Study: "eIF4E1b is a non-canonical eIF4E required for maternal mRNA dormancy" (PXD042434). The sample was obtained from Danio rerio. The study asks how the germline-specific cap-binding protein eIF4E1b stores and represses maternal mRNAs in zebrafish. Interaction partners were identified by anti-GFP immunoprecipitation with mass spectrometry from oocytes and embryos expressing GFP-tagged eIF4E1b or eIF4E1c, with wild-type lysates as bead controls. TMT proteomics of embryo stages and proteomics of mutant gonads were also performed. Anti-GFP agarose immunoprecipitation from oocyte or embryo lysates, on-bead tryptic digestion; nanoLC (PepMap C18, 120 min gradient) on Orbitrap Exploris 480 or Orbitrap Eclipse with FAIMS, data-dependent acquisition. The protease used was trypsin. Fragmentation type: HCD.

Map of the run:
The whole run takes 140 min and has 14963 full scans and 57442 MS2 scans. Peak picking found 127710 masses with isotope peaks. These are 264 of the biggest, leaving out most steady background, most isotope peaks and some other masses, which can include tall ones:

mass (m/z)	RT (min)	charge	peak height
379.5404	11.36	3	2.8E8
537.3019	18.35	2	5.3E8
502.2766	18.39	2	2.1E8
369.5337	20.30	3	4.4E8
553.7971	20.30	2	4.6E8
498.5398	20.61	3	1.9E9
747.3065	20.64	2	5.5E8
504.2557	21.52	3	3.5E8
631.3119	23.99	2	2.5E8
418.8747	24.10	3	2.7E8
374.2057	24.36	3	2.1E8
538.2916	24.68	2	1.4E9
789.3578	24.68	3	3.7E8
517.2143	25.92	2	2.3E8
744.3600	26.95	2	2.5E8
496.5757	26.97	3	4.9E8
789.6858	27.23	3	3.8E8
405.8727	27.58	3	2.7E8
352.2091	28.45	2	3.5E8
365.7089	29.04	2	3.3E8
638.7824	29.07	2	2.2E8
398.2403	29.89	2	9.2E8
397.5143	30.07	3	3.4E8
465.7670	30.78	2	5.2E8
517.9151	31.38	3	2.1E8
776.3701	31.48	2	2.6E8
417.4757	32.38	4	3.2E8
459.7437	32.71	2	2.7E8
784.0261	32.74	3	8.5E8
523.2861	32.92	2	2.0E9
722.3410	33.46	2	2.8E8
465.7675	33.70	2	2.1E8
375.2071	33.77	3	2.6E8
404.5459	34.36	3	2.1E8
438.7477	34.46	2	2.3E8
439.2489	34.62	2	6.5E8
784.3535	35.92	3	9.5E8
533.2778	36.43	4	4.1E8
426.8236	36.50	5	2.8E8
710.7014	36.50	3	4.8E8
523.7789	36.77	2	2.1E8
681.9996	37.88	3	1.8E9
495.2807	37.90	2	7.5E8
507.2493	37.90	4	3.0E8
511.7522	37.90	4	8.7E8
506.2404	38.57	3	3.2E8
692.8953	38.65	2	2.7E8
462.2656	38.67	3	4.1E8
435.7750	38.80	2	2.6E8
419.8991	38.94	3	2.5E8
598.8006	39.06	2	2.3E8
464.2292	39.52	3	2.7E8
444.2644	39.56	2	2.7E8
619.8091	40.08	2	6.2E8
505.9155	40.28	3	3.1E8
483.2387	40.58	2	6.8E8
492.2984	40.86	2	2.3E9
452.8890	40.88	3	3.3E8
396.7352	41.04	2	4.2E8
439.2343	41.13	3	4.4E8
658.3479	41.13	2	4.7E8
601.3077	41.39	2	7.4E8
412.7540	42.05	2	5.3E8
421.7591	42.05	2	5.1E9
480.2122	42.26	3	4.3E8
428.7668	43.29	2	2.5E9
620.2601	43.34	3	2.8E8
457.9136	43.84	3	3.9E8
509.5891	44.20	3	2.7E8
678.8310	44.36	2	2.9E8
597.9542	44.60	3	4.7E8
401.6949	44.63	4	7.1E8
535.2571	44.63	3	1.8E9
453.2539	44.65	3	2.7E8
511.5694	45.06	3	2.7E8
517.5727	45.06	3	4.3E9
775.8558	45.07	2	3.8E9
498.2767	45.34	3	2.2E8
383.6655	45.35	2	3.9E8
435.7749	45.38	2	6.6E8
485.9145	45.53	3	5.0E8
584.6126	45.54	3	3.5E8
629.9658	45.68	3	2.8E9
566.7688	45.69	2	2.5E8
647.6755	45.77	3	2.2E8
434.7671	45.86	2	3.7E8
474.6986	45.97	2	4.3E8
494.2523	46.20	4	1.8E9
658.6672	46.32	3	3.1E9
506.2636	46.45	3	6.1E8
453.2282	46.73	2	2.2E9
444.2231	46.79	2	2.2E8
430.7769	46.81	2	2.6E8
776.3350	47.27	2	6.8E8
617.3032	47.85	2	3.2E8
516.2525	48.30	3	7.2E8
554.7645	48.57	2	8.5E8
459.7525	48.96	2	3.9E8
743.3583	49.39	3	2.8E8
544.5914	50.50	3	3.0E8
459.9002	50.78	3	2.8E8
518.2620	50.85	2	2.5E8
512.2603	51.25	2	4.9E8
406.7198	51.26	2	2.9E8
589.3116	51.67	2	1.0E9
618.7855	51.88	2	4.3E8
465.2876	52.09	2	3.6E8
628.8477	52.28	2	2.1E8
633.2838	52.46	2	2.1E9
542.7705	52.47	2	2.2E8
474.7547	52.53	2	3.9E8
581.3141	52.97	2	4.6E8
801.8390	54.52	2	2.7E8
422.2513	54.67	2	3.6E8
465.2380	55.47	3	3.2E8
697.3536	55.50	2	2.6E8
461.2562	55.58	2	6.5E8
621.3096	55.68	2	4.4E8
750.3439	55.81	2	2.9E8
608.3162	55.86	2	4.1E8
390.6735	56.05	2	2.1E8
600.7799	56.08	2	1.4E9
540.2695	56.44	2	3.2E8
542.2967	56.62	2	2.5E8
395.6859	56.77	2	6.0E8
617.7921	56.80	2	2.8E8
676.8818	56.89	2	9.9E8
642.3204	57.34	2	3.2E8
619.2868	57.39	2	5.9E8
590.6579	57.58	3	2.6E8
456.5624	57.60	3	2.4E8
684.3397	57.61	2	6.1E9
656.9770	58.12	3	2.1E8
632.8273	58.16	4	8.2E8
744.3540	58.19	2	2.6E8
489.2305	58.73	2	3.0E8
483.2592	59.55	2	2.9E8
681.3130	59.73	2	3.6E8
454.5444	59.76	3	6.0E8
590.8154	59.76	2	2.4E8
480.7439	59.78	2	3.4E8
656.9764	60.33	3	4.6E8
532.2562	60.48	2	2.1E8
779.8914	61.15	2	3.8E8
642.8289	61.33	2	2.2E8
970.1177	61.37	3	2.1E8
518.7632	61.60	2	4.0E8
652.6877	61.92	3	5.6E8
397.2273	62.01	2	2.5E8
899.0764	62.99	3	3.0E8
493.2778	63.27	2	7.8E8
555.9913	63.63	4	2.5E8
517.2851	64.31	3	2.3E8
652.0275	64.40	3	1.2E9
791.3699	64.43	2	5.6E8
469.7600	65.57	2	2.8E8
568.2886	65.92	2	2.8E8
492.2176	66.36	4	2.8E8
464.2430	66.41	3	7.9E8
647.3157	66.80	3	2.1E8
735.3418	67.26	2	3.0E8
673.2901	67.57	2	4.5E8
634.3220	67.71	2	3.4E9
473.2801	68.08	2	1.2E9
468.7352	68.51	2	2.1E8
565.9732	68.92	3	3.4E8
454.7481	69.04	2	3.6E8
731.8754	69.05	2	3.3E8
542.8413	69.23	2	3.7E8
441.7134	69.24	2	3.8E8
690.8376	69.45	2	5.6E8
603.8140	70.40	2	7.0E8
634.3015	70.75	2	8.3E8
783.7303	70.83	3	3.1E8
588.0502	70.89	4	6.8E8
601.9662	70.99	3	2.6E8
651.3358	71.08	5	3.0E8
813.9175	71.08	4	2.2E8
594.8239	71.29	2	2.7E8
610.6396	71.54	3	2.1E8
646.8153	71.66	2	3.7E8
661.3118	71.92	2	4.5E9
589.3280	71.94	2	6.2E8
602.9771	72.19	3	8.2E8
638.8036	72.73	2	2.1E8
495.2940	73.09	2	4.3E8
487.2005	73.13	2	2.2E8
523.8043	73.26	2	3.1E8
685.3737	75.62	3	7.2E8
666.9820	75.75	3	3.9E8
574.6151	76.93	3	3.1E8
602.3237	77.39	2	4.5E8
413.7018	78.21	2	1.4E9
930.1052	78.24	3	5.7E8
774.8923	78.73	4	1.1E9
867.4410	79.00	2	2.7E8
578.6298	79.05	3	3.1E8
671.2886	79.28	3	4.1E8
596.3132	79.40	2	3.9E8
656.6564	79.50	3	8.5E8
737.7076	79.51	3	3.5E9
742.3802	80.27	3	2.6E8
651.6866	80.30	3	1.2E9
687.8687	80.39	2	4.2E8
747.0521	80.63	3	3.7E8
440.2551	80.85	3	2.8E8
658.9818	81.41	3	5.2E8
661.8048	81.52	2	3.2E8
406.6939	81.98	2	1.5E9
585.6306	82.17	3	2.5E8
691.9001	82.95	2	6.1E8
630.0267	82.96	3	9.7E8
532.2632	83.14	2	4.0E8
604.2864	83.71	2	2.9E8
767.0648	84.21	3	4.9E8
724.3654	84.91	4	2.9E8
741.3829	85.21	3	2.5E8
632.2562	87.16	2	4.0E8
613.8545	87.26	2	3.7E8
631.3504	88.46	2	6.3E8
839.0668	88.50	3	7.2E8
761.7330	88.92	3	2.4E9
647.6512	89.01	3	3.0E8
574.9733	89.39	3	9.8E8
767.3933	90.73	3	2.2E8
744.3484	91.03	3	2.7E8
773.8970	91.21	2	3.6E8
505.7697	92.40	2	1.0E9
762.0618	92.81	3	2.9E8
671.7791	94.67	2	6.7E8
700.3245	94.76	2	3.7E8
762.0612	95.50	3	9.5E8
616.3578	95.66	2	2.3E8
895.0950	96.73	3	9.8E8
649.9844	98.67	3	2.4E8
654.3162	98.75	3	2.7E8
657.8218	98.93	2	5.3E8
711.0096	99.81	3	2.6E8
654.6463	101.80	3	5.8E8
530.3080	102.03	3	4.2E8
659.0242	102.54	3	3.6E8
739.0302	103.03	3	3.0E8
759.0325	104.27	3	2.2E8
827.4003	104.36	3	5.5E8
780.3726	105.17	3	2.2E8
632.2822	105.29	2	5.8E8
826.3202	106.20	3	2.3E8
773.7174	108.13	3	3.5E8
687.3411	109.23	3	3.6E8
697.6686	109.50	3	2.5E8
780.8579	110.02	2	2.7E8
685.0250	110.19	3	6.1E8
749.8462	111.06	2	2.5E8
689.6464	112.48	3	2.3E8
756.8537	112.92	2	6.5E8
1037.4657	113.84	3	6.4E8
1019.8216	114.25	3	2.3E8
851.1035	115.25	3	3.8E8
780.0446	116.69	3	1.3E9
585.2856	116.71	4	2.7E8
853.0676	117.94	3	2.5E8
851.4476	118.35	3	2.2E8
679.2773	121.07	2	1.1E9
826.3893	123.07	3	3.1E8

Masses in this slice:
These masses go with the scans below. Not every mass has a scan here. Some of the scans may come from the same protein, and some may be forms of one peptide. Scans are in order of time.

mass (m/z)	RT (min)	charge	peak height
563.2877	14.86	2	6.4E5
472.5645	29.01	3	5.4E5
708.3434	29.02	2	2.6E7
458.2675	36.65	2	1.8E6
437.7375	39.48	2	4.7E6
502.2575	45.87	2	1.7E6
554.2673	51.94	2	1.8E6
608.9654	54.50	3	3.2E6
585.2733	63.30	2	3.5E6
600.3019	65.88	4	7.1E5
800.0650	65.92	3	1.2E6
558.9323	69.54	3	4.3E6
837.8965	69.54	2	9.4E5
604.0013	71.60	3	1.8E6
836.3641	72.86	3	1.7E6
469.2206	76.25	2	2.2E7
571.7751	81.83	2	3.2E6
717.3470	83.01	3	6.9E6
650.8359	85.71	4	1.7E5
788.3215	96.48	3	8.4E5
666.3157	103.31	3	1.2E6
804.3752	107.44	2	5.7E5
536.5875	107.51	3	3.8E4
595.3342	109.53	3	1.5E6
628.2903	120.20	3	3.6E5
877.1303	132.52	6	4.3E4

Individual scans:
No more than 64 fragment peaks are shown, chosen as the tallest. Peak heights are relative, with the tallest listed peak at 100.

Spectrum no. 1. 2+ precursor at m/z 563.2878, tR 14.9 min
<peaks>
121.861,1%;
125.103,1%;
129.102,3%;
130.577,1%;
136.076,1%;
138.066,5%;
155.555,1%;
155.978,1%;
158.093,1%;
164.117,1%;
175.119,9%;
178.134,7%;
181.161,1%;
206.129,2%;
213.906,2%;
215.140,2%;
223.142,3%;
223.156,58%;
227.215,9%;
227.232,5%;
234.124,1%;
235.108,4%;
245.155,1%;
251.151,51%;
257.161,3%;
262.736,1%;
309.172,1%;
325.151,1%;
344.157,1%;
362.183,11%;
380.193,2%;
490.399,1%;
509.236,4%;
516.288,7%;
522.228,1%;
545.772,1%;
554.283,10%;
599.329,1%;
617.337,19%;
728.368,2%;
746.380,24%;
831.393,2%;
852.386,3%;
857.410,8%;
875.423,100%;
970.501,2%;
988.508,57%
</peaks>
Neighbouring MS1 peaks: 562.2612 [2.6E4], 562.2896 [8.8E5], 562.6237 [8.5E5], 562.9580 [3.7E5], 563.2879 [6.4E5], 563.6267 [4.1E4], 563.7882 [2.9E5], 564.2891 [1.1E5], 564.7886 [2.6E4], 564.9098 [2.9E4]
Peptide candidates:
1. HLEETGGQVR: 99%
Assignments:
y1-NH3: 158.09
y1: 175.12
a2: 223.16
b2: 251.15
y2-NH3: 257.16
y6 2+: 309.17
b6-H2O 2+: 325.15
int TGGQ: 344.16
b3-H2O: 362.18
b3: 380.19
b4: 509.24
y5: 516.29
precursor-H2O 2+: 554.28
y6-H2O: 599.33
y6: 617.34
y7-H2O: 728.37
y7: 746.38
b8: 852.39
y8-H2O: 857.41
y8: 875.42
y9-H2O: 970.50
y9: 988.51

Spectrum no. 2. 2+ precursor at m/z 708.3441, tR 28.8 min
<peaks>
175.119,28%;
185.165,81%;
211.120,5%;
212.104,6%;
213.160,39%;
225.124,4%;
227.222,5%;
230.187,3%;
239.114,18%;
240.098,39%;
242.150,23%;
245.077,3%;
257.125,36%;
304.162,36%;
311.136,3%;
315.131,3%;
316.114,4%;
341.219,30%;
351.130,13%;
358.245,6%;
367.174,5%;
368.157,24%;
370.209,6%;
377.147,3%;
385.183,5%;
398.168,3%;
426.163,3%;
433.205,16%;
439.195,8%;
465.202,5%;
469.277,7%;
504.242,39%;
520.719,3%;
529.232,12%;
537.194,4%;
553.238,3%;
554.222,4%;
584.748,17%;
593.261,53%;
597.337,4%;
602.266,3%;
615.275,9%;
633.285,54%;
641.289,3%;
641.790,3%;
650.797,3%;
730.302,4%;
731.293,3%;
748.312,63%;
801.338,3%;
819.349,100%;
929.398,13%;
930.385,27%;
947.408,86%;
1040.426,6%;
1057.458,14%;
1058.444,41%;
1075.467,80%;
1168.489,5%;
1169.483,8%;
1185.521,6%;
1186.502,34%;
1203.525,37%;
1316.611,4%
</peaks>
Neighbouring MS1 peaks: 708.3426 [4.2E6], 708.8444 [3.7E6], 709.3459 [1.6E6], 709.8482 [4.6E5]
Peptide candidates:
1. VLQQQADEAEER: 99%
Assignments:
y1: 175.12
a2: 185.17
b2: 213.16
int LQ: 242.15
int DE: 245.08
int QQ: 257.13
y2: 304.16
int QAD: 315.13
int ADE: 316.11
b3: 341.22
int LQQ: 370.21
int QQQ: 385.18
y3: 433.21
y8-H2O 2+: 465.20
b4: 469.28
y4: 504.24
y9-H2O 2+: 529.23
y10-H2O 2+: 593.26
b5: 597.34
y10 2+: 602.27
y5-H2O: 615.28
y5: 633.29
y6-H2O: 730.30
y6: 748.31
y7-H2O: 801.34
y7: 819.35
y8-H2O: 929.40
y8-NH3: 930.39
y8: 947.41
y9-H2O: 1057.46
y9-NH3: 1058.44
y9: 1075.47
y10-H2O: 1185.52
y10-NH3: 1186.50
y10: 1203.53
y11: 1316.61

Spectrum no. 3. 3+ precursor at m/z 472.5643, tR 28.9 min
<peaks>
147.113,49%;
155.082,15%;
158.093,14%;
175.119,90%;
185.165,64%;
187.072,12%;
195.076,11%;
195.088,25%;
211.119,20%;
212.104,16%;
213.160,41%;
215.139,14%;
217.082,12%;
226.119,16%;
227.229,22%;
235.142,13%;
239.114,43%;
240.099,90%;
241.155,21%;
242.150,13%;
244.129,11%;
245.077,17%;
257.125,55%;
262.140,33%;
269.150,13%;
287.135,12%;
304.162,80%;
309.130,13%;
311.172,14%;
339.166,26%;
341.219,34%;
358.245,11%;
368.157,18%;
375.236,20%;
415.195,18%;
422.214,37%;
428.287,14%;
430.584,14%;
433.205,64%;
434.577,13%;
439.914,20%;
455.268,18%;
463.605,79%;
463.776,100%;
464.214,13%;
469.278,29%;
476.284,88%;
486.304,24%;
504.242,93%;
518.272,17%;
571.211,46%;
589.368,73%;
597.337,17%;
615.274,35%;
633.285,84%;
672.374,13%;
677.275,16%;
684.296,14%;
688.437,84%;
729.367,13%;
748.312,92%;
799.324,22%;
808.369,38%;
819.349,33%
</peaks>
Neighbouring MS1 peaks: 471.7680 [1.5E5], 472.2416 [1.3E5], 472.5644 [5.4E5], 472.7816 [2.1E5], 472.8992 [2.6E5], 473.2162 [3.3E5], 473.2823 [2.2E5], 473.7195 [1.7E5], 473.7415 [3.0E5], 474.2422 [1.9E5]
Same neutral mass as scan 2, at another charge and at about the same time. Shared peaks include that scan's b5, y1, y2, y3, y4, y5, y6 and y7.
Peptide candidates:
1. VLQQQADEAEER: 99%
Assignments:
y1-NH3: 158.09
y1: 175.12
a2: 185.17
b2: 213.16
y2-NH3: 287.14
y2: 304.16
b3: 341.22
y3-H2O: 415.20
y3: 433.21
b4: 469.28
y4: 504.24
b5: 597.34
y5-H2O: 615.27
y5: 633.29
y6: 748.31
y7: 819.35

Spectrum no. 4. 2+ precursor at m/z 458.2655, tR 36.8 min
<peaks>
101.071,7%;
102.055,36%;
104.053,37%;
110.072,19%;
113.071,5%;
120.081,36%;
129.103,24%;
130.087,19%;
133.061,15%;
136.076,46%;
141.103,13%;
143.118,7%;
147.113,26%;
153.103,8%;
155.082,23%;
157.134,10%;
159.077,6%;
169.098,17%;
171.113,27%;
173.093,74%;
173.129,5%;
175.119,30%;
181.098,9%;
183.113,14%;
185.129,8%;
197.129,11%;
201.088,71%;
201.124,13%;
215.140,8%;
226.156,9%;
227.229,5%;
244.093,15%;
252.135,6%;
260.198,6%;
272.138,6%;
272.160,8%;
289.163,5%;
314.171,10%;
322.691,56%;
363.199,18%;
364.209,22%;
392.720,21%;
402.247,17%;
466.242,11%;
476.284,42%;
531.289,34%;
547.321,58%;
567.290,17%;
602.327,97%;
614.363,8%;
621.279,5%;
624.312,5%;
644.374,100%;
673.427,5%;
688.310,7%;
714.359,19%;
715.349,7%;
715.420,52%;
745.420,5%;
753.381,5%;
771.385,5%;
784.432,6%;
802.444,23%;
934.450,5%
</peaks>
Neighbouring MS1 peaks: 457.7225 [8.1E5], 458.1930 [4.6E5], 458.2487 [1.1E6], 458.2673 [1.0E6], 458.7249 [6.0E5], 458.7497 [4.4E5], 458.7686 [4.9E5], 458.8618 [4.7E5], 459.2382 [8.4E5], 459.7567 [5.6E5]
Peptide candidates:
1. LGTPALTSR: 95%
Assignments:
a2: 143.12
b2-H2O: 153.10
b2: 171.11
y1: 175.12
b3: 272.16
y6 2+: 322.69
y3: 363.20
y7-H2O 2+: 364.21
y8-H2O 2+: 392.72
y4: 476.28
y5: 547.32
y6: 644.37
y7: 745.42
y8-H2O: 784.43
y8: 802.44

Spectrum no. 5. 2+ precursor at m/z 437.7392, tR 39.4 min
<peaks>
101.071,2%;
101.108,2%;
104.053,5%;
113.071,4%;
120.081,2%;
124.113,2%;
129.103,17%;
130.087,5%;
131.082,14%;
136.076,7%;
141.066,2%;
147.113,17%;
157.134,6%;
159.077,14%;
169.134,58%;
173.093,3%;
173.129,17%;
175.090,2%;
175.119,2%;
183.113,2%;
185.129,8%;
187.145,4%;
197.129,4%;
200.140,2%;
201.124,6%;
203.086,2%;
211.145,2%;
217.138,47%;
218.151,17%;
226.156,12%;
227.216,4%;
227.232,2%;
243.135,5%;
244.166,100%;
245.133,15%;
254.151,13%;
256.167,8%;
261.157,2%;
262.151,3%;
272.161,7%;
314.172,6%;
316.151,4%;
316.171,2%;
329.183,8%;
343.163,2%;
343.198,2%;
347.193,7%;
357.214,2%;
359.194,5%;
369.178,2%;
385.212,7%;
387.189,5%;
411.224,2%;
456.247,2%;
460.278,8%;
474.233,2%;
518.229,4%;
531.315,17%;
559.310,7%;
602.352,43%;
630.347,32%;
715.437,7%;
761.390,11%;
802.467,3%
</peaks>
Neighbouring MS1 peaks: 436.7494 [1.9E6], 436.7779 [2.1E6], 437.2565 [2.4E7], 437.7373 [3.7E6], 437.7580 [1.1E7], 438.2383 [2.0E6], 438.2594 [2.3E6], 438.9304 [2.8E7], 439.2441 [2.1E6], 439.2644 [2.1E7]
Peptide candidates:
1. LMASIDPK: 99%
Assignments:
Imm-K: 101.11
Imm-M: 104.05
y1-H2O: 129.10
y1-NH3: 130.09
y1: 147.11
a2: 217.14
y2-H2O: 226.16
y2: 244.17
b2: 245.13
int SID: 316.15
b3: 316.17
y3: 359.19
int ASID: 387.19
y5: 559.31
y6: 630.35
y7: 761.39
Looks chimeric with: ASIAALEAK, charge 2, m/z 437.26; its peaks: b2 159.08, y2 218.15, b3 272.16, b4 343.20, y3 347.19, y4 460.28, y5 531.32, y6 602.35, y7 715.44, y8 802.47

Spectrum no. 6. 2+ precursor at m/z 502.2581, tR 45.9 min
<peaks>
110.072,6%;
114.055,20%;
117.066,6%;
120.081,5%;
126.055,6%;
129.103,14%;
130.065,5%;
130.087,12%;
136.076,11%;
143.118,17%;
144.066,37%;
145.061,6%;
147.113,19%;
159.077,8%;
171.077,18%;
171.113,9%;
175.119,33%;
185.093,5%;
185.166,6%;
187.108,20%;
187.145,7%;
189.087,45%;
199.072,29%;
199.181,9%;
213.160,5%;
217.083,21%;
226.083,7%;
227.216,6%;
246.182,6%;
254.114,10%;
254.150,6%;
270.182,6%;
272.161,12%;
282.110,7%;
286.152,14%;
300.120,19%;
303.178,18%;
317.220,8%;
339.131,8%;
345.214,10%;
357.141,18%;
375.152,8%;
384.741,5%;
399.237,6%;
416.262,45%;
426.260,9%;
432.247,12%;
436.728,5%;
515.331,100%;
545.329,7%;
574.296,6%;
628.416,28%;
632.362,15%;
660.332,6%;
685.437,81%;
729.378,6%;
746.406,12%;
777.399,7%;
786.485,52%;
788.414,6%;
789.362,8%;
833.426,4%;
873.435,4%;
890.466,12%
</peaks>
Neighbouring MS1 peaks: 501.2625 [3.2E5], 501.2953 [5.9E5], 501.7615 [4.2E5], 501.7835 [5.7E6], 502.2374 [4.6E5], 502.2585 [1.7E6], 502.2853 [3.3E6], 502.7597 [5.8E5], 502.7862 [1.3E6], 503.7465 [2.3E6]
Peptide candidates:
1. (ac)-AGSNSIDAVK: 99%
Assignments:
b1: 114.06
y1-H2O: 129.10
y1-NH3: 130.09
y1: 147.11
b2: 171.08
y2: 246.18
y3: 317.22
y4: 432.25
y9-H2O 2+: 436.73
y5: 545.33
y6: 632.36
y7-NH3: 729.38
y7: 746.41
y9-NH3: 873.44
y9: 890.47

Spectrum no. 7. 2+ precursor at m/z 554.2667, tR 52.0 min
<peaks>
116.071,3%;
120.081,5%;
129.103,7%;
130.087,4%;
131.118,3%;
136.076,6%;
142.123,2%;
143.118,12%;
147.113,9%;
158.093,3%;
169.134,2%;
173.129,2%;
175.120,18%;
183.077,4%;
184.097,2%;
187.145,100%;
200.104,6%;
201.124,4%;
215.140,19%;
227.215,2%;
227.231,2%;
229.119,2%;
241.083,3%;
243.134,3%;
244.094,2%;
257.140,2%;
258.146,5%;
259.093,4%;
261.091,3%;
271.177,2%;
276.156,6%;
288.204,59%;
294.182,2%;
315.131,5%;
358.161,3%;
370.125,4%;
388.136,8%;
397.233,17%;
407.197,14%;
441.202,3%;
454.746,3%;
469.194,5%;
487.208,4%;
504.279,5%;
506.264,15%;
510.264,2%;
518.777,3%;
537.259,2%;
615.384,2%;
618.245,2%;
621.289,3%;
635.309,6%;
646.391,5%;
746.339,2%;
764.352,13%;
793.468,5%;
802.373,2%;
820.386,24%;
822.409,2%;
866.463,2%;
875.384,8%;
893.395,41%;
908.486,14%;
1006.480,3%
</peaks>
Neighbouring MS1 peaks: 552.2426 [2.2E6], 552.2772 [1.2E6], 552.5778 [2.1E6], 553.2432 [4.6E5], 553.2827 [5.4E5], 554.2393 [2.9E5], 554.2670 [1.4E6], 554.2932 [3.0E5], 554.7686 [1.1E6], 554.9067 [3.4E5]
Peptide candidates:
1. TLEEEVMEK: 99%
Assignments:
y1-H2O: 129.10
y1-NH3: 130.09
y1: 147.11
a2: 187.15
int EV-CO: 201.12
b2: 215.14
int EV: 229.12
int EE-H2O: 241.08
int LE: 243.13
y2-H2O: 258.15
int EE: 259.09
int ME: 261.09
y2: 276.16
int EEV: 358.16
int EEE-H2O: 370.13
int EEE: 388.14
y3: 407.20
int EEEV: 487.21
y4: 506.26
y5: 635.31
y6-H2O: 746.34
y6: 764.35
y7-H2O: 875.38
y7: 893.40
y8: 1006.48

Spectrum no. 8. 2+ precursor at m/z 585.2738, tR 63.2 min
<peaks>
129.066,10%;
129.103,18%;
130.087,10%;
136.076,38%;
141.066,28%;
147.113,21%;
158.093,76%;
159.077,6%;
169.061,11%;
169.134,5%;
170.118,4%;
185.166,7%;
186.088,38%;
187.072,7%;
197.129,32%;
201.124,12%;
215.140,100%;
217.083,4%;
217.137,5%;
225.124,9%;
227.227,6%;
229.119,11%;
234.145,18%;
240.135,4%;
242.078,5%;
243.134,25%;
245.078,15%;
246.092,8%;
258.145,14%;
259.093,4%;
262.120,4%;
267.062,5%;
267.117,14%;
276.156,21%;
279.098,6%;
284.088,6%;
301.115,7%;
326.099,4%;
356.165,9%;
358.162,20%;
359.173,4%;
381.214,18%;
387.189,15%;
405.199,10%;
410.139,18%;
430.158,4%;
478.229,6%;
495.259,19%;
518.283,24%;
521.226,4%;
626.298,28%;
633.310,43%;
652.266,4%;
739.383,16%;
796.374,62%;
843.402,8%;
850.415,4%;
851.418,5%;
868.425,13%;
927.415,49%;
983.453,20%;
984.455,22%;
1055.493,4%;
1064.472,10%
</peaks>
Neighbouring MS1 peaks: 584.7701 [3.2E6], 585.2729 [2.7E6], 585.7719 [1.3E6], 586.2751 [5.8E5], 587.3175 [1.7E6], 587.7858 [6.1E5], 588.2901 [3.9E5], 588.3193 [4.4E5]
Peptide candidates:
1. EIMYDLEEK: 99%
Assignments:
y1-H2O: 129.10
y1-NH3: 130.09
Imm-Y: 136.08
y1: 147.11
int DL-CO: 201.12
a2: 215.14
b2-H2O: 225.12
int DL: 229.12
b2: 243.13
y2-H2O: 258.15
int EE: 259.09
y2: 276.16
int YD: 279.10
b3-H2O: 356.17
int DLE: 358.16
y3-H2O: 387.19
y3: 405.20
int MYD: 410.14
y4: 518.28
int YDLE: 521.23
y5: 633.31
b5: 652.27
y6: 796.37
y7: 927.42
Looks chimeric with: NADELMNFSK, charge 2, m/z 584.77; its peaks: b2 186.09, y2 234.15, b3 301.12, y3 381.21, b4 430.16, y4 495.26, y5 626.30, y6 739.38, y7 868.43, y8 983.45

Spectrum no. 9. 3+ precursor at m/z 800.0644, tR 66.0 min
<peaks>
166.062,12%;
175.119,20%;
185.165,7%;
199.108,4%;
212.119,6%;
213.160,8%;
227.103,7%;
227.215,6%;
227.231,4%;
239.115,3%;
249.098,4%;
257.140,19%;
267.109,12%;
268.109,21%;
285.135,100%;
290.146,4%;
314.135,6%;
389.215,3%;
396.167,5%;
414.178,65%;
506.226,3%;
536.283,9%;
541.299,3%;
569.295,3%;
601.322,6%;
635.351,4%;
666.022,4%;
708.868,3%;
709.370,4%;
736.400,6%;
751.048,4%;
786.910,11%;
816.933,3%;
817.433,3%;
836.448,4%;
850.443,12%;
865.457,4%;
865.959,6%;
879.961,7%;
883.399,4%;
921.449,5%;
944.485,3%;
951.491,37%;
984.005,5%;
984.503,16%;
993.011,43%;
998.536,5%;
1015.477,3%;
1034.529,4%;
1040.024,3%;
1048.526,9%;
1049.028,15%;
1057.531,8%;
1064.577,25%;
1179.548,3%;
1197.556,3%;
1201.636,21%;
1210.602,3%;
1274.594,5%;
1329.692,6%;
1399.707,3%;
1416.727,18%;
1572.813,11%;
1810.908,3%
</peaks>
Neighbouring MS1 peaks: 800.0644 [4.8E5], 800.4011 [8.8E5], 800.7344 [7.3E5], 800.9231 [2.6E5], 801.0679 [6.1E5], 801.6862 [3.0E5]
Peptide candidates:
1. FHEPESVGVSQHLTNTVFVDR: 99%
Assignments:
y1: 175.12
int EP-CO: 199.11
int EP: 227.10
int HE-CO: 239.12
int HE-H2O: 249.10
a2: 257.14
int HE: 267.11
b2: 285.14
y2: 290.15
int PES: 314.14
y3: 389.22
b3-H2O: 396.17
b3: 414.18
y4: 536.28
int PESVGV: 569.30
y10 2+: 601.32
y5: 635.35
y12 2+: 708.87
y12 2+ isotope: 709.37
y6: 736.40
y20 3+: 751.05
y14 2+: 786.91
y15 2+: 836.45
y7: 850.44
y16 2+: 879.96
b8: 883.40
y17 2+: 944.49
y8: 951.49
y18-H2O 2+: 984.01
y18-NH3 2+: 984.50
y18 2+: 993.01
y19-H2O 2+: 1048.53
y19-NH3 2+: 1049.03
y19 2+: 1057.53
y9: 1064.58
b11-H2O: 1179.55
b11: 1197.56
y10: 1201.64
y11: 1329.69
y12-NH3: 1399.71
y12: 1416.73
y14: 1572.81

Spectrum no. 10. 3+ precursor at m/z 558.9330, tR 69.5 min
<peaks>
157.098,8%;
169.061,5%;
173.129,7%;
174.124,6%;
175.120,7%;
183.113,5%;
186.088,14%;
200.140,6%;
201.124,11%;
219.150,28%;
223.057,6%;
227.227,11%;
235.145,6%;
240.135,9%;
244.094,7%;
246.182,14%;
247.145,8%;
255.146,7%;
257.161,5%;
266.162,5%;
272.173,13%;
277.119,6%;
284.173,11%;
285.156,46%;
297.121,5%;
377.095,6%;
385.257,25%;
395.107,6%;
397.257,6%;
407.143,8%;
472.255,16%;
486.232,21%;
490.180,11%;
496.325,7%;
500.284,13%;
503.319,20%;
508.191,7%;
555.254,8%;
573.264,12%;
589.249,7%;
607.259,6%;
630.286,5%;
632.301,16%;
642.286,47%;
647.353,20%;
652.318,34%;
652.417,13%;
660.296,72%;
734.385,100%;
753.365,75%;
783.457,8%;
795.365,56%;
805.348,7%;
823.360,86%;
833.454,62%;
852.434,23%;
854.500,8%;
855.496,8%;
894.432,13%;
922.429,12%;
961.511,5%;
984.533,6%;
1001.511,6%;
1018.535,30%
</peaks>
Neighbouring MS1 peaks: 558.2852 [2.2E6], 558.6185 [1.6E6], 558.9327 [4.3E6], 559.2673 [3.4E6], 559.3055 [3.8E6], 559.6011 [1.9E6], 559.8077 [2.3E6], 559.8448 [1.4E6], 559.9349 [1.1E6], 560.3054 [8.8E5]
Peptide candidates:
1. RDVDSSYVTC[+45.9877]GSLVK: 90%
Assignments:
y2: 246.18
int TC[+45.9877]GS: 395.11
int VTC[+45.9877]G: 407.14
b4: 486.23
y5: 503.32
b5-H2O: 555.25
b5: 573.26
a6: 632.30
b6-H2O: 642.29
y6: 652.32
b6: 660.30
y7: 753.37
a7: 795.37
b7-H2O: 805.35
b7: 823.36
y8: 852.43
a8: 894.43
b8: 922.43

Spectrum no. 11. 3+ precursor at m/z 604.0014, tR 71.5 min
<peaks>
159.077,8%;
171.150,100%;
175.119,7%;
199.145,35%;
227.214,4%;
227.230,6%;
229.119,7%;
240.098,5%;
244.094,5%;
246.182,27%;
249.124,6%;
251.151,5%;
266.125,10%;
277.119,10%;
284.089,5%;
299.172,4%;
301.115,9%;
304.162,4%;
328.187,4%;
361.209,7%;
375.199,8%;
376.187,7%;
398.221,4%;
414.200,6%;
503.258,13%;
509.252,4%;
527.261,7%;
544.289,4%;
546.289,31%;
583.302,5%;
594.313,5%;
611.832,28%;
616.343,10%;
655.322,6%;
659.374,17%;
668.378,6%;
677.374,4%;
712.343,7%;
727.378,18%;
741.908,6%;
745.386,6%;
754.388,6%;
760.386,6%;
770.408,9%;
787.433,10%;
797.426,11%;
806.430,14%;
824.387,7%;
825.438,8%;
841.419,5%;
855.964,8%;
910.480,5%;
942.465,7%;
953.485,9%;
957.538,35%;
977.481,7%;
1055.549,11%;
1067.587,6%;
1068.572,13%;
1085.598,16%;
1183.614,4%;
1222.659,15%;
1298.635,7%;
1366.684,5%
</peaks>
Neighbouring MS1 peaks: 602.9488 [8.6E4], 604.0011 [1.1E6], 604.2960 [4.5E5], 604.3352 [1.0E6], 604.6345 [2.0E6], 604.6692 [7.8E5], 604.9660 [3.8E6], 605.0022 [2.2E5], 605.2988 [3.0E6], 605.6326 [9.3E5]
Peptide candidates:
1. VVEFIHQGIQIGQDVK: 99%
Assignments:
a2: 171.15
b2: 199.15
int VE: 229.12
int QD: 244.09
y2: 246.18
int EF-CO: 249.12
int IH: 251.15
int HQ: 266.13
int EF: 277.12
int QGI: 299.17
int GQD: 301.12
b3: 328.19
y3: 361.21
int VEF: 376.19
int FIH: 398.22
int IGQD: 414.20
int EFIH: 527.26
y5: 546.29
y11 2+: 611.83
y6: 659.37
y12 2+: 668.38
y13 2+: 741.91
y7-NH3: 770.41
y7: 787.43
y14-H2O 2+: 797.43
y14 2+: 806.43
y15 2+: 855.96
b8: 910.48
y9: 957.54
y10-H2O: 1067.59
y10-NH3: 1068.57
y10: 1085.60
y11: 1222.66

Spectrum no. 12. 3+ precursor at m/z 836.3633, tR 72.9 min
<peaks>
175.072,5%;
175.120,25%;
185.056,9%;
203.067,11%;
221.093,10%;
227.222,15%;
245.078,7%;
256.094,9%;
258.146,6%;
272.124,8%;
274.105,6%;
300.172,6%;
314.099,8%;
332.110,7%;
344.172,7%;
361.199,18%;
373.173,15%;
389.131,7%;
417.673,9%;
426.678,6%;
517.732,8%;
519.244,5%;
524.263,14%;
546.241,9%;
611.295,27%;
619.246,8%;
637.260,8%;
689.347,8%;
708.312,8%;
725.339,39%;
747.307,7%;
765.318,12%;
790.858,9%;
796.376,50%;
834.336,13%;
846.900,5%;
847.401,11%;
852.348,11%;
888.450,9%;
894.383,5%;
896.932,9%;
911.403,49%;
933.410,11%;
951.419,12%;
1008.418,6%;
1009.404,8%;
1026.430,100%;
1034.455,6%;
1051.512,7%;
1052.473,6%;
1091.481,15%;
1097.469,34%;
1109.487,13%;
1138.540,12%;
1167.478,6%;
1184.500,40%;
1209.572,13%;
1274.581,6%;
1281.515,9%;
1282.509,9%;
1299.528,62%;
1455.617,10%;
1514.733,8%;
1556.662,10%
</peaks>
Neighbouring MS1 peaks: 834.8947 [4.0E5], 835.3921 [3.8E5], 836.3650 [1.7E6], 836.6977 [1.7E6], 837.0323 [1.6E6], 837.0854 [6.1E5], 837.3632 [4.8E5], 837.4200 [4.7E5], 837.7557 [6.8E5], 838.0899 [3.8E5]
Peptide candidates:
1. YGSGSGQQSVTGVDSADDANSYWR: 99%
Assignments:
int DS-CO: 175.07
y1: 175.12
int DS-H2O: 185.06
int DS: 203.07
b2: 221.09
int DSA-H2O: 256.09
int VTG: 258.15
int GVD: 272.12
int DSA: 274.11
y2-NH3: 344.17
y2: 361.20
int TGVD: 373.17
int DSAD: 389.13
y3: 524.26
y4: 611.30
b7-H2O: 619.25
b7: 637.26
y5-NH3: 708.31
y5: 725.34
b8-H2O: 747.31
b8: 765.32
y6: 796.38
b9-H2O: 834.34
b9: 852.35
y7-NH3: 894.38
y7: 911.40
b10-H2O: 933.41
b10: 951.42
y8-H2O: 1008.42
y8-NH3: 1009.40
y8: 1026.43
b11-H2O: 1034.46
b11: 1052.47
b12-H2O: 1091.48
y9: 1097.47
b12: 1109.49
y10-NH3: 1167.48
y10: 1184.50
y11-H2O: 1281.52
y11-NH3: 1282.51
y11: 1299.53
y13: 1455.62
y14: 1556.66

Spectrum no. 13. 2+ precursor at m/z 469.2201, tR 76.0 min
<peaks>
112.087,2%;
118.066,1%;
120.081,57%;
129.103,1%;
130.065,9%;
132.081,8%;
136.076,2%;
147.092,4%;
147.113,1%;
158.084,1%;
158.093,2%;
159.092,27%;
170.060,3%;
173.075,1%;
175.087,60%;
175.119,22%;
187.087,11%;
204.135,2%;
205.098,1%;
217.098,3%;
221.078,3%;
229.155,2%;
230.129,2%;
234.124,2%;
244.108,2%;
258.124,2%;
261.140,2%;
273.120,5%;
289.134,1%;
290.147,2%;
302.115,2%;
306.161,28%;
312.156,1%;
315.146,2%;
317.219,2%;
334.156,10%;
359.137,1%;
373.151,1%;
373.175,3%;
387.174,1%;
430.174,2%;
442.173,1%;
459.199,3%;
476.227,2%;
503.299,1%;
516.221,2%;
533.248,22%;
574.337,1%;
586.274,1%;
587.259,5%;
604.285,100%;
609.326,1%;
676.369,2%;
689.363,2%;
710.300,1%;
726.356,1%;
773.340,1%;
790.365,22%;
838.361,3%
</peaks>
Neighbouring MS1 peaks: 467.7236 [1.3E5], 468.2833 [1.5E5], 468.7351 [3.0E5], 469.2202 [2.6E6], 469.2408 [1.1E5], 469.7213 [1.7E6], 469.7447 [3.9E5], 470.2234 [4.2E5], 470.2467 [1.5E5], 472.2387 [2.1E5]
Peptide candidates:
1. VC[+45.9877]DAWLGK: 90%
Assignments:
y1-H2O: 129.10
y1: 147.11
Imm-W: 159.09
y2: 204.14
a2: 221.08
y3: 317.22
y4: 503.30
y5: 574.34
y6: 689.36
y7: 838.36

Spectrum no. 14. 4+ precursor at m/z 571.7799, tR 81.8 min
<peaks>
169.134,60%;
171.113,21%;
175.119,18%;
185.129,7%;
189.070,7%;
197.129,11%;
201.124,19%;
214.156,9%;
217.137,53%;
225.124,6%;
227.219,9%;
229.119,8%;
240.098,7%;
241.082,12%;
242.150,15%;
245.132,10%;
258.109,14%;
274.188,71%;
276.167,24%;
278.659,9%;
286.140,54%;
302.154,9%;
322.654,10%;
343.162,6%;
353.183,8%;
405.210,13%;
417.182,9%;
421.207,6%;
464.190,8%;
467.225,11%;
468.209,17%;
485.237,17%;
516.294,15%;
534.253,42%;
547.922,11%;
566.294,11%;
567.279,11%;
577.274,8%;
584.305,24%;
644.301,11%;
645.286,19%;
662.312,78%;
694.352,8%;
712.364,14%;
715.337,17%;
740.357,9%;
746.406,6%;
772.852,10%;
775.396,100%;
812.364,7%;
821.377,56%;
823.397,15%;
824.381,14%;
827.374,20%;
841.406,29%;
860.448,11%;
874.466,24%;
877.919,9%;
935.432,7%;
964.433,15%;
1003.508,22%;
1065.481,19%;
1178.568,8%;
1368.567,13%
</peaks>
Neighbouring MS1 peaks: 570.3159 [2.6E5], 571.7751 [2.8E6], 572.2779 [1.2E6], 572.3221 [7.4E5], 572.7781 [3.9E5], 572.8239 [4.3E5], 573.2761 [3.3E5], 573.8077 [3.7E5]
Peptide candidates:
1. IMGLDLPDGGHLTHGYMSDVR: 99%
Assignments:
y1: 175.12
a2: 217.14
b2: 245.13
y2: 274.19
int GLD: 286.14
b3: 302.15
int MGLD: 417.18
int PDGGH: 464.19
y15 3+: 547.92
precursor-H2O 4+: 567.28
int PDGGHL: 577.27
y13 2+: 715.34
y14 2+: 772.85
y15 2+: 821.38
y7: 827.37
y16 2+: 877.92
y17 2+: 935.43
y8: 964.43
y9: 1065.48
y10: 1178.57

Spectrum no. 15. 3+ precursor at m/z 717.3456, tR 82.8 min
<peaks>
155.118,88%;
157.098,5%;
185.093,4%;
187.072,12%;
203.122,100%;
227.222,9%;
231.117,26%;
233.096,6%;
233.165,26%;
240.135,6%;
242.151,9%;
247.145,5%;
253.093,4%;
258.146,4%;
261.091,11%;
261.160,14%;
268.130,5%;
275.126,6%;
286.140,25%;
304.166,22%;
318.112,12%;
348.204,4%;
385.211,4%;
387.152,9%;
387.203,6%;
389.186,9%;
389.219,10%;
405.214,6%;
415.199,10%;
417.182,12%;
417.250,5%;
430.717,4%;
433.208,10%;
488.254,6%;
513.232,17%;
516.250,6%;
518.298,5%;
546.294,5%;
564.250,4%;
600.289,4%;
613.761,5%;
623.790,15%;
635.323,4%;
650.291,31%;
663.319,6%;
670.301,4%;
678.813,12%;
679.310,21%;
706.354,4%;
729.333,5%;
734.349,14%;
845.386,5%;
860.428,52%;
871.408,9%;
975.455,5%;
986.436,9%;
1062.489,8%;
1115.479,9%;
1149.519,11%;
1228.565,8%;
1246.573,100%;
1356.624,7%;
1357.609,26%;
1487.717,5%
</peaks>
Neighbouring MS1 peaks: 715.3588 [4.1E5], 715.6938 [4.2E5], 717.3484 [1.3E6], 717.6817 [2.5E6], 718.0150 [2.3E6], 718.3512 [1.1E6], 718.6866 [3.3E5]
Peptide candidates:
1. VMEGVFIQPSSDPIHHDEL: 99%
Assignments:
int GV: 157.10
int PS: 185.09
int EG: 187.07
a2: 203.12
b2: 231.12
int ME-CO: 233.10
int FI-CO: 233.17
int IQ: 242.15
int VF: 247.15
int HD: 253.09
int ME: 261.09
int FI: 261.16
int EGV-H2O: 268.13
int HH: 275.13
int EGV: 286.14
int GVF: 304.17
int MEG: 318.11
int PIH: 348.20
int PSSD: 387.15
a4: 389.19
int FIQ: 389.22
b4: 417.18
int GVFI: 417.25
y7 2+: 430.72
int EGVF: 433.21
a5: 488.25
y4: 513.23
b5: 516.25
int PIHHD: 600.29
y11 2+: 623.79
a6: 635.32
y5: 650.29
b6: 663.32
y12-H2O 2+: 678.81
y12-NH3 2+: 679.31
int PIHHDE: 729.33
y7: 860.43
y8: 975.46
y9: 1062.49
y10: 1149.52
y11-H2O: 1228.57
y11: 1246.57
y12-H2O: 1356.62
y12-NH3: 1357.61
y13: 1487.72

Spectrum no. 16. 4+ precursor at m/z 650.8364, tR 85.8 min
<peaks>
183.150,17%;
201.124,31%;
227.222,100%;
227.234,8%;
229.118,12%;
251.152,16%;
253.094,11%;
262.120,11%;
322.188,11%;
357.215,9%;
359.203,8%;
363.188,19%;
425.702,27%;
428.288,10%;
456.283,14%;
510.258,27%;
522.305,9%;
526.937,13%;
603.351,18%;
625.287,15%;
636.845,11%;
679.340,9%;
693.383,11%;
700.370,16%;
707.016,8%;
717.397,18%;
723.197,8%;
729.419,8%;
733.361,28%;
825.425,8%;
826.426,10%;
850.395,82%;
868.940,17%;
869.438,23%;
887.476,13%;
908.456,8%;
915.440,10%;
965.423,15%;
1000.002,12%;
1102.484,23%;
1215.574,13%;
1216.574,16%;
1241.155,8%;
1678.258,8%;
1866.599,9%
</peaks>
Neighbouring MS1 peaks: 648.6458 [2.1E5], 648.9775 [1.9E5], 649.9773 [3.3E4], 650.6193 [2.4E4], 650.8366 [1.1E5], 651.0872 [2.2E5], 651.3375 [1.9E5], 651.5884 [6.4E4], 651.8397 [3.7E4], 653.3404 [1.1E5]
Peptide candidates:
1. KVEVFNFSAIHLIHDPQDFSEK: 99%
Assignments:
int VE-CO: 201.12
int VE: 229.12
int IH: 251.15
int HD: 253.09
int FN: 262.12
int AIH: 322.19
b3: 357.22
b6 2+: 359.20
y3: 363.19
y7 2+: 425.70
a4: 428.29
b4: 456.28
y4: 510.26
y13 3+: 526.94
b5: 603.35
y5: 625.29
b11 2+: 636.85
b12 2+: 693.38
b6-NH3: 700.37
b6: 717.40
y12 2+: 733.36
y14 2+: 825.43
y7: 850.40
y15 2+: 868.94
y15 2+ isotope: 869.44
y8: 965.42
y9: 1102.48
y10: 1215.57
y10 isotope: 1216.57

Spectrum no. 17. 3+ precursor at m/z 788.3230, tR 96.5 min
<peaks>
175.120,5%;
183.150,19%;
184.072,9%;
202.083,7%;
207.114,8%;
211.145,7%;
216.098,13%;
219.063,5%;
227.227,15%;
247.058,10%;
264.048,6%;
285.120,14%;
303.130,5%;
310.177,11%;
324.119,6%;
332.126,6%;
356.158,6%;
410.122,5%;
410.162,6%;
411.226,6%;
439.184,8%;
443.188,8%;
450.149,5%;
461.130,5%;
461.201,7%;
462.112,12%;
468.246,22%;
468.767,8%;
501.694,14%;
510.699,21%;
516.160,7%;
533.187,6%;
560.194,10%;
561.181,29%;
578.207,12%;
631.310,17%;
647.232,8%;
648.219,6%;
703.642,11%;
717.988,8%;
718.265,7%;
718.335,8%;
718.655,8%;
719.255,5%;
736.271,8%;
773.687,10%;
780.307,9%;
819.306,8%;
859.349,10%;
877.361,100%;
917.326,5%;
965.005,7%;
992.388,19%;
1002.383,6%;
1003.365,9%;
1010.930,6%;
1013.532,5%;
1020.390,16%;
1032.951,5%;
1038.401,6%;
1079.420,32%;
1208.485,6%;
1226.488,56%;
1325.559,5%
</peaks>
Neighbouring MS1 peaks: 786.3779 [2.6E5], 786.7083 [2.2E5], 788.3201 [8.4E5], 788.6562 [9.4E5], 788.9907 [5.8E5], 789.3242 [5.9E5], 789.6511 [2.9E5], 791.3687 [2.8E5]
Peptide candidates: unassigned

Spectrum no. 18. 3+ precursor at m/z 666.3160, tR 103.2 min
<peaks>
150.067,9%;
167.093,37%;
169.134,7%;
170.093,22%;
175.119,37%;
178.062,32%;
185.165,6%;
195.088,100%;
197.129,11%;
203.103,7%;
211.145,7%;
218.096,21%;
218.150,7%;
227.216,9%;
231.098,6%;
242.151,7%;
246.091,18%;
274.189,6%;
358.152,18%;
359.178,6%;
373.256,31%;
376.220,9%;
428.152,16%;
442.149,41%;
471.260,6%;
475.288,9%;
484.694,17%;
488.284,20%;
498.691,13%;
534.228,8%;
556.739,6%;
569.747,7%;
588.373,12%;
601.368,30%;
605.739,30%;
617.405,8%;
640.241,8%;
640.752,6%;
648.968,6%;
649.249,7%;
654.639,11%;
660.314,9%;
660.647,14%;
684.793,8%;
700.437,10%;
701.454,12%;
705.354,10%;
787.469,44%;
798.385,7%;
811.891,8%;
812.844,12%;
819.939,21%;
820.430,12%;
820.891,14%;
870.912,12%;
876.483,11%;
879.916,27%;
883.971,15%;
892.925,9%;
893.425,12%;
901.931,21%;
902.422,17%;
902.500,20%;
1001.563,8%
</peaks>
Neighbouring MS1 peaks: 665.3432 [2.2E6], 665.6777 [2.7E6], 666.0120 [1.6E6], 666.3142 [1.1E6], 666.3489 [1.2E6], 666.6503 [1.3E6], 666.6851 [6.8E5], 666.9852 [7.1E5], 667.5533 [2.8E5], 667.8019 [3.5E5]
Peptide candidates: unassigned

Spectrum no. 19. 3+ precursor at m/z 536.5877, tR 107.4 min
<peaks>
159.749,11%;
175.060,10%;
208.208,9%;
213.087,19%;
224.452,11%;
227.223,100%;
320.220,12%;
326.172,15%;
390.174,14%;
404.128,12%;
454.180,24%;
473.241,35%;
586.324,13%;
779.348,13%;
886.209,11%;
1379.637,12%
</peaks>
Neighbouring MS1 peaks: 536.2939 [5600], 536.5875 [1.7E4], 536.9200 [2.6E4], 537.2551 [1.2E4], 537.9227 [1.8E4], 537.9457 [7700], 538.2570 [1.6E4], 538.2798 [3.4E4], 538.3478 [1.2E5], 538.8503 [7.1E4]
Peptide candidates:
1. DPLFIQDPDIC[+45.9877]GTK: 90%
Assignments:
b2: 213.09
b3: 326.17
y7 2+: 390.17
y4: 454.18
b4: 473.24
b5: 586.32
y7: 779.35

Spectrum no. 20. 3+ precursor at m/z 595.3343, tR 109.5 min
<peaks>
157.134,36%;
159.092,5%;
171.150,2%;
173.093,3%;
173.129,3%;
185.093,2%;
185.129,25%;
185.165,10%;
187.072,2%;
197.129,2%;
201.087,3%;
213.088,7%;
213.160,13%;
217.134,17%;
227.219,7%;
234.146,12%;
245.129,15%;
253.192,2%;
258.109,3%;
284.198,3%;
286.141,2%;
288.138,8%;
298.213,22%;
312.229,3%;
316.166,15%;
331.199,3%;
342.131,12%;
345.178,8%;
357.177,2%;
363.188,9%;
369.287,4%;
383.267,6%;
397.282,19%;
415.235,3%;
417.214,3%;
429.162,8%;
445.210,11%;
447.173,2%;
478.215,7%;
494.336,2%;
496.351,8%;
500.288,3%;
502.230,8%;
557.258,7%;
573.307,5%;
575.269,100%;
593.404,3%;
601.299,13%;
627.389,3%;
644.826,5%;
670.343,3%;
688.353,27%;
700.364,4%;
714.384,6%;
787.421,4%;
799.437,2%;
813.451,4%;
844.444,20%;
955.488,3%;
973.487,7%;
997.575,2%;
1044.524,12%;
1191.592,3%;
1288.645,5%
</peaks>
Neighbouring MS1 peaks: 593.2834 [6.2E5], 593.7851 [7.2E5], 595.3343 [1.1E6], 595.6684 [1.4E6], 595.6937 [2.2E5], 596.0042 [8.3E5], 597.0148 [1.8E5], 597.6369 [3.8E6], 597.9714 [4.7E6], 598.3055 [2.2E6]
Peptide candidates:
1. ALIVVPFAEGVIPDESK: 99%
Assignments:
a2: 157.13
y3-H2O 2+: 173.09
int PD-CO: 185.09
b2: 185.13
int IV-CO: 185.17
int EG: 187.07
int VP: 197.13
int AE: 201.09
int PD: 213.09
int IV: 213.16
int PF-CO: 217.13
y2: 234.15
int PF: 245.13
int AEG: 258.11
int EGV: 286.14
y5 2+: 288.14
b3: 298.21
int IVV: 312.23
int PFA: 316.17
int PDE: 342.13
y3-H2O: 345.18
int AEGV: 357.18
y3: 363.19
a4: 369.29
b4: 397.28
int VPFA: 415.24
int PDES: 429.16
int PFAE: 445.21
y4: 478.22
b5: 496.35
int PFAEG: 502.23
y5-H2O: 557.26
y5: 575.27
b6: 593.40
int PFAEGV: 601.30
y12 2+: 644.83
y6-H2O: 670.34
y6: 688.35
y7: 787.42
y8: 844.44
y9: 973.49
b10: 997.58
y10: 1044.52
y11: 1191.59
y12: 1288.65

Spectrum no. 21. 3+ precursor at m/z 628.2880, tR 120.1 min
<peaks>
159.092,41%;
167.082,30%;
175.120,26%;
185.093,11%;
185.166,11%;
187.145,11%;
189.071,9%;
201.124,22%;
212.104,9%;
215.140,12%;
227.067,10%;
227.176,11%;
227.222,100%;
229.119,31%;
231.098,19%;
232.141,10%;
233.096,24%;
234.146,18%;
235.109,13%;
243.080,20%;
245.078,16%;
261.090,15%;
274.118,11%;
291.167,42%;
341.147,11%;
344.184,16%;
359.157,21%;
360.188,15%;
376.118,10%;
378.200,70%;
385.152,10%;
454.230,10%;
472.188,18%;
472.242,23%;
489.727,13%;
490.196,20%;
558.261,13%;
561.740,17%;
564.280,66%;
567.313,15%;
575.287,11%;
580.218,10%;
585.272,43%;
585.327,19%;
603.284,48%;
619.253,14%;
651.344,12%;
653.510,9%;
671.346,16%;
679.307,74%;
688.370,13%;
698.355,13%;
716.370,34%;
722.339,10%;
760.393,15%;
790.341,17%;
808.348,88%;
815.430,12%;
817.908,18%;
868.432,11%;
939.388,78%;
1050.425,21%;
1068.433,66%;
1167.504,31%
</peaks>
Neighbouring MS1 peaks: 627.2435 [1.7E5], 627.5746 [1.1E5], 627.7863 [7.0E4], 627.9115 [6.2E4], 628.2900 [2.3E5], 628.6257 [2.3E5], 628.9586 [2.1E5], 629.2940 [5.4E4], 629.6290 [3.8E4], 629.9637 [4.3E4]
Peptide candidates:
1. MGATELLVEMEDWSGSK: 90%
Assignments:
Imm-W: 159.09
b2: 189.07
int VE-CO: 201.12
int ED-H2O: 227.07
int LL: 227.18
int VE: 229.12
int TE: 231.10
int EM-CO: 233.10
y2: 234.15
int EM-H2O: 243.08
int ED: 245.08
int EM: 261.09
int WS: 274.12
y3: 291.17
int TEL: 344.18
int GATE: 359.16
y4-H2O: 360.19
int MED: 376.12
y4: 378.20
b5-H2O: 472.19
b5: 490.20
y5: 564.28
a6: 575.29
b6-H2O: 585.27
b6: 603.28
y6: 679.31
a7: 688.37
b7-H2O: 698.36
b7: 716.37
y7-H2O: 790.34
y7: 808.35
b8: 815.43
y8: 939.39
y9-H2O: 1050.43
y9: 1068.43
y10: 1167.50

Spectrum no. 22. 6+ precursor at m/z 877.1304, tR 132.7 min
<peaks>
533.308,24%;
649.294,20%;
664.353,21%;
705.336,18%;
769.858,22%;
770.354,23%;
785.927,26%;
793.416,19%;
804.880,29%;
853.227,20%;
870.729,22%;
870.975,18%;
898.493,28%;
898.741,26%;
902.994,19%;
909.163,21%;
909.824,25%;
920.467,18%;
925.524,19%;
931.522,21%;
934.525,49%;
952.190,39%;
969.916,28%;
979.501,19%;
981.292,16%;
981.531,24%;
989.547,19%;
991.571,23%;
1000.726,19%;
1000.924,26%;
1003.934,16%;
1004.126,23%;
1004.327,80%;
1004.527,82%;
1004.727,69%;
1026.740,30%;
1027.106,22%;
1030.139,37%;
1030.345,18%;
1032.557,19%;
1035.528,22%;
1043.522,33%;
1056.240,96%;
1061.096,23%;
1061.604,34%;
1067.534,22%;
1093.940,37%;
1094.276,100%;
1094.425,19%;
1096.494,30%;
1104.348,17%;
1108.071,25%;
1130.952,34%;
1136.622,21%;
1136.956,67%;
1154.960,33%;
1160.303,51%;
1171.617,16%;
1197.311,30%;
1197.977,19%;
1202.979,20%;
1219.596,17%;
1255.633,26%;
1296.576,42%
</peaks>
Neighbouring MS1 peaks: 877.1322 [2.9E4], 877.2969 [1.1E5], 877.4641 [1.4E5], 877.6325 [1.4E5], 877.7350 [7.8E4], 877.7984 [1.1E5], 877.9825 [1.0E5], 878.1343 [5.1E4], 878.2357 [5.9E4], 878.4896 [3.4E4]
Peptide candidates: unassigned

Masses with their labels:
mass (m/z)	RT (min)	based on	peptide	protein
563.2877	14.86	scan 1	HLEETGGQVR	qars1
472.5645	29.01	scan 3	VLQQQADEAEER	tpm3
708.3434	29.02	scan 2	VLQQQADEAEER	tpm3
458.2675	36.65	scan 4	LGTPALTSR	shmt2
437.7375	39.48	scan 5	LMASIDPK	srsf11
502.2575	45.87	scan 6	(ac)-AGSNSIDAVK	tpm3
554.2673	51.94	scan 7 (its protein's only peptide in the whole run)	TLEEEVMEK	mrpl24 (rests on one peptide)
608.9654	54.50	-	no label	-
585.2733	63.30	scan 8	EIMYDLEEK	shmt2
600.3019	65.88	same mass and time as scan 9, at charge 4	FHEPESVGVSQHLTNTVFVDR	srsf11
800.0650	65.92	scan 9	FHEPESVGVSQHLTNTVFVDR	srsf11
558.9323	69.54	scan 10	RDVDSSYVTC[+45.9877]GSLVK	sdf2l1
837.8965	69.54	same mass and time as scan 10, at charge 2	RDVDSSYVTC[+45.9877]GSLVK	sdf2l1
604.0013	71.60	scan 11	VVEFIHQGIQIGQDVK	shmt2
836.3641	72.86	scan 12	YGSGSGQQSVTGVDSADDANSYWR	sdf2l1
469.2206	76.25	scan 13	VC[+45.9877]DAWLGK	recql
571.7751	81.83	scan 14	IMGLDLPDGGHLTHGYMSDVR	shmt2
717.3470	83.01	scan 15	VMEGVFIQPSSDPIHHDEL	sdf2l1
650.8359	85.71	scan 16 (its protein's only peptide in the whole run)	KVEVFNFSAIHLIHDPQDFSEK	sdad1 (rests on one peptide)
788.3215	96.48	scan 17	no label	-
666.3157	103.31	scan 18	no label	-
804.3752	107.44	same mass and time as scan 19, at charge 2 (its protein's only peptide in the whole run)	DPLFIQDPDIC[+45.9877]GTK	mrps18c (rests on one peptide)
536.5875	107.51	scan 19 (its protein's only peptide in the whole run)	DPLFIQDPDIC[+45.9877]GTK	mrps18c (rests on one peptide)
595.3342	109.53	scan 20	ALIVVPFAEGVIPDESK	srsf11
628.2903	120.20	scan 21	MGATELLVEMEDWSGSK	fgb
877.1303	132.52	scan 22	no label	-

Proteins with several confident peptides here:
- Scans 2, 3 and 6: 2 peptides of Tropomyosin alpha-3 chain isoform X5 (tpm3, A0AC58HXM2). These scans cover residues 2-11 and 16-27 of its 248 residues.
- Scans 4, 8, 11 and 14: 4 peptides of glycine hydroxymethyltransferase (shmt2, A9LDD9). These scans cover residues 150-170, 294-302, 414-422 and 432-447 of its 492 residues.
- Scans 5, 9 and 20: 3 peptides of Serine/arginine-rich splicing factor 11 (srsf11, Q803U8). These scans cover residues 57-94 and 163-170 of its 461 residues.
- Scans 10, 12 and 15: 3 peptides of Stromal cell-derived factor 2-like 1 (sdf2l1, A2BIR7). These scans cover residues 27-41, 58-81 and 200-218 of its 218 residues.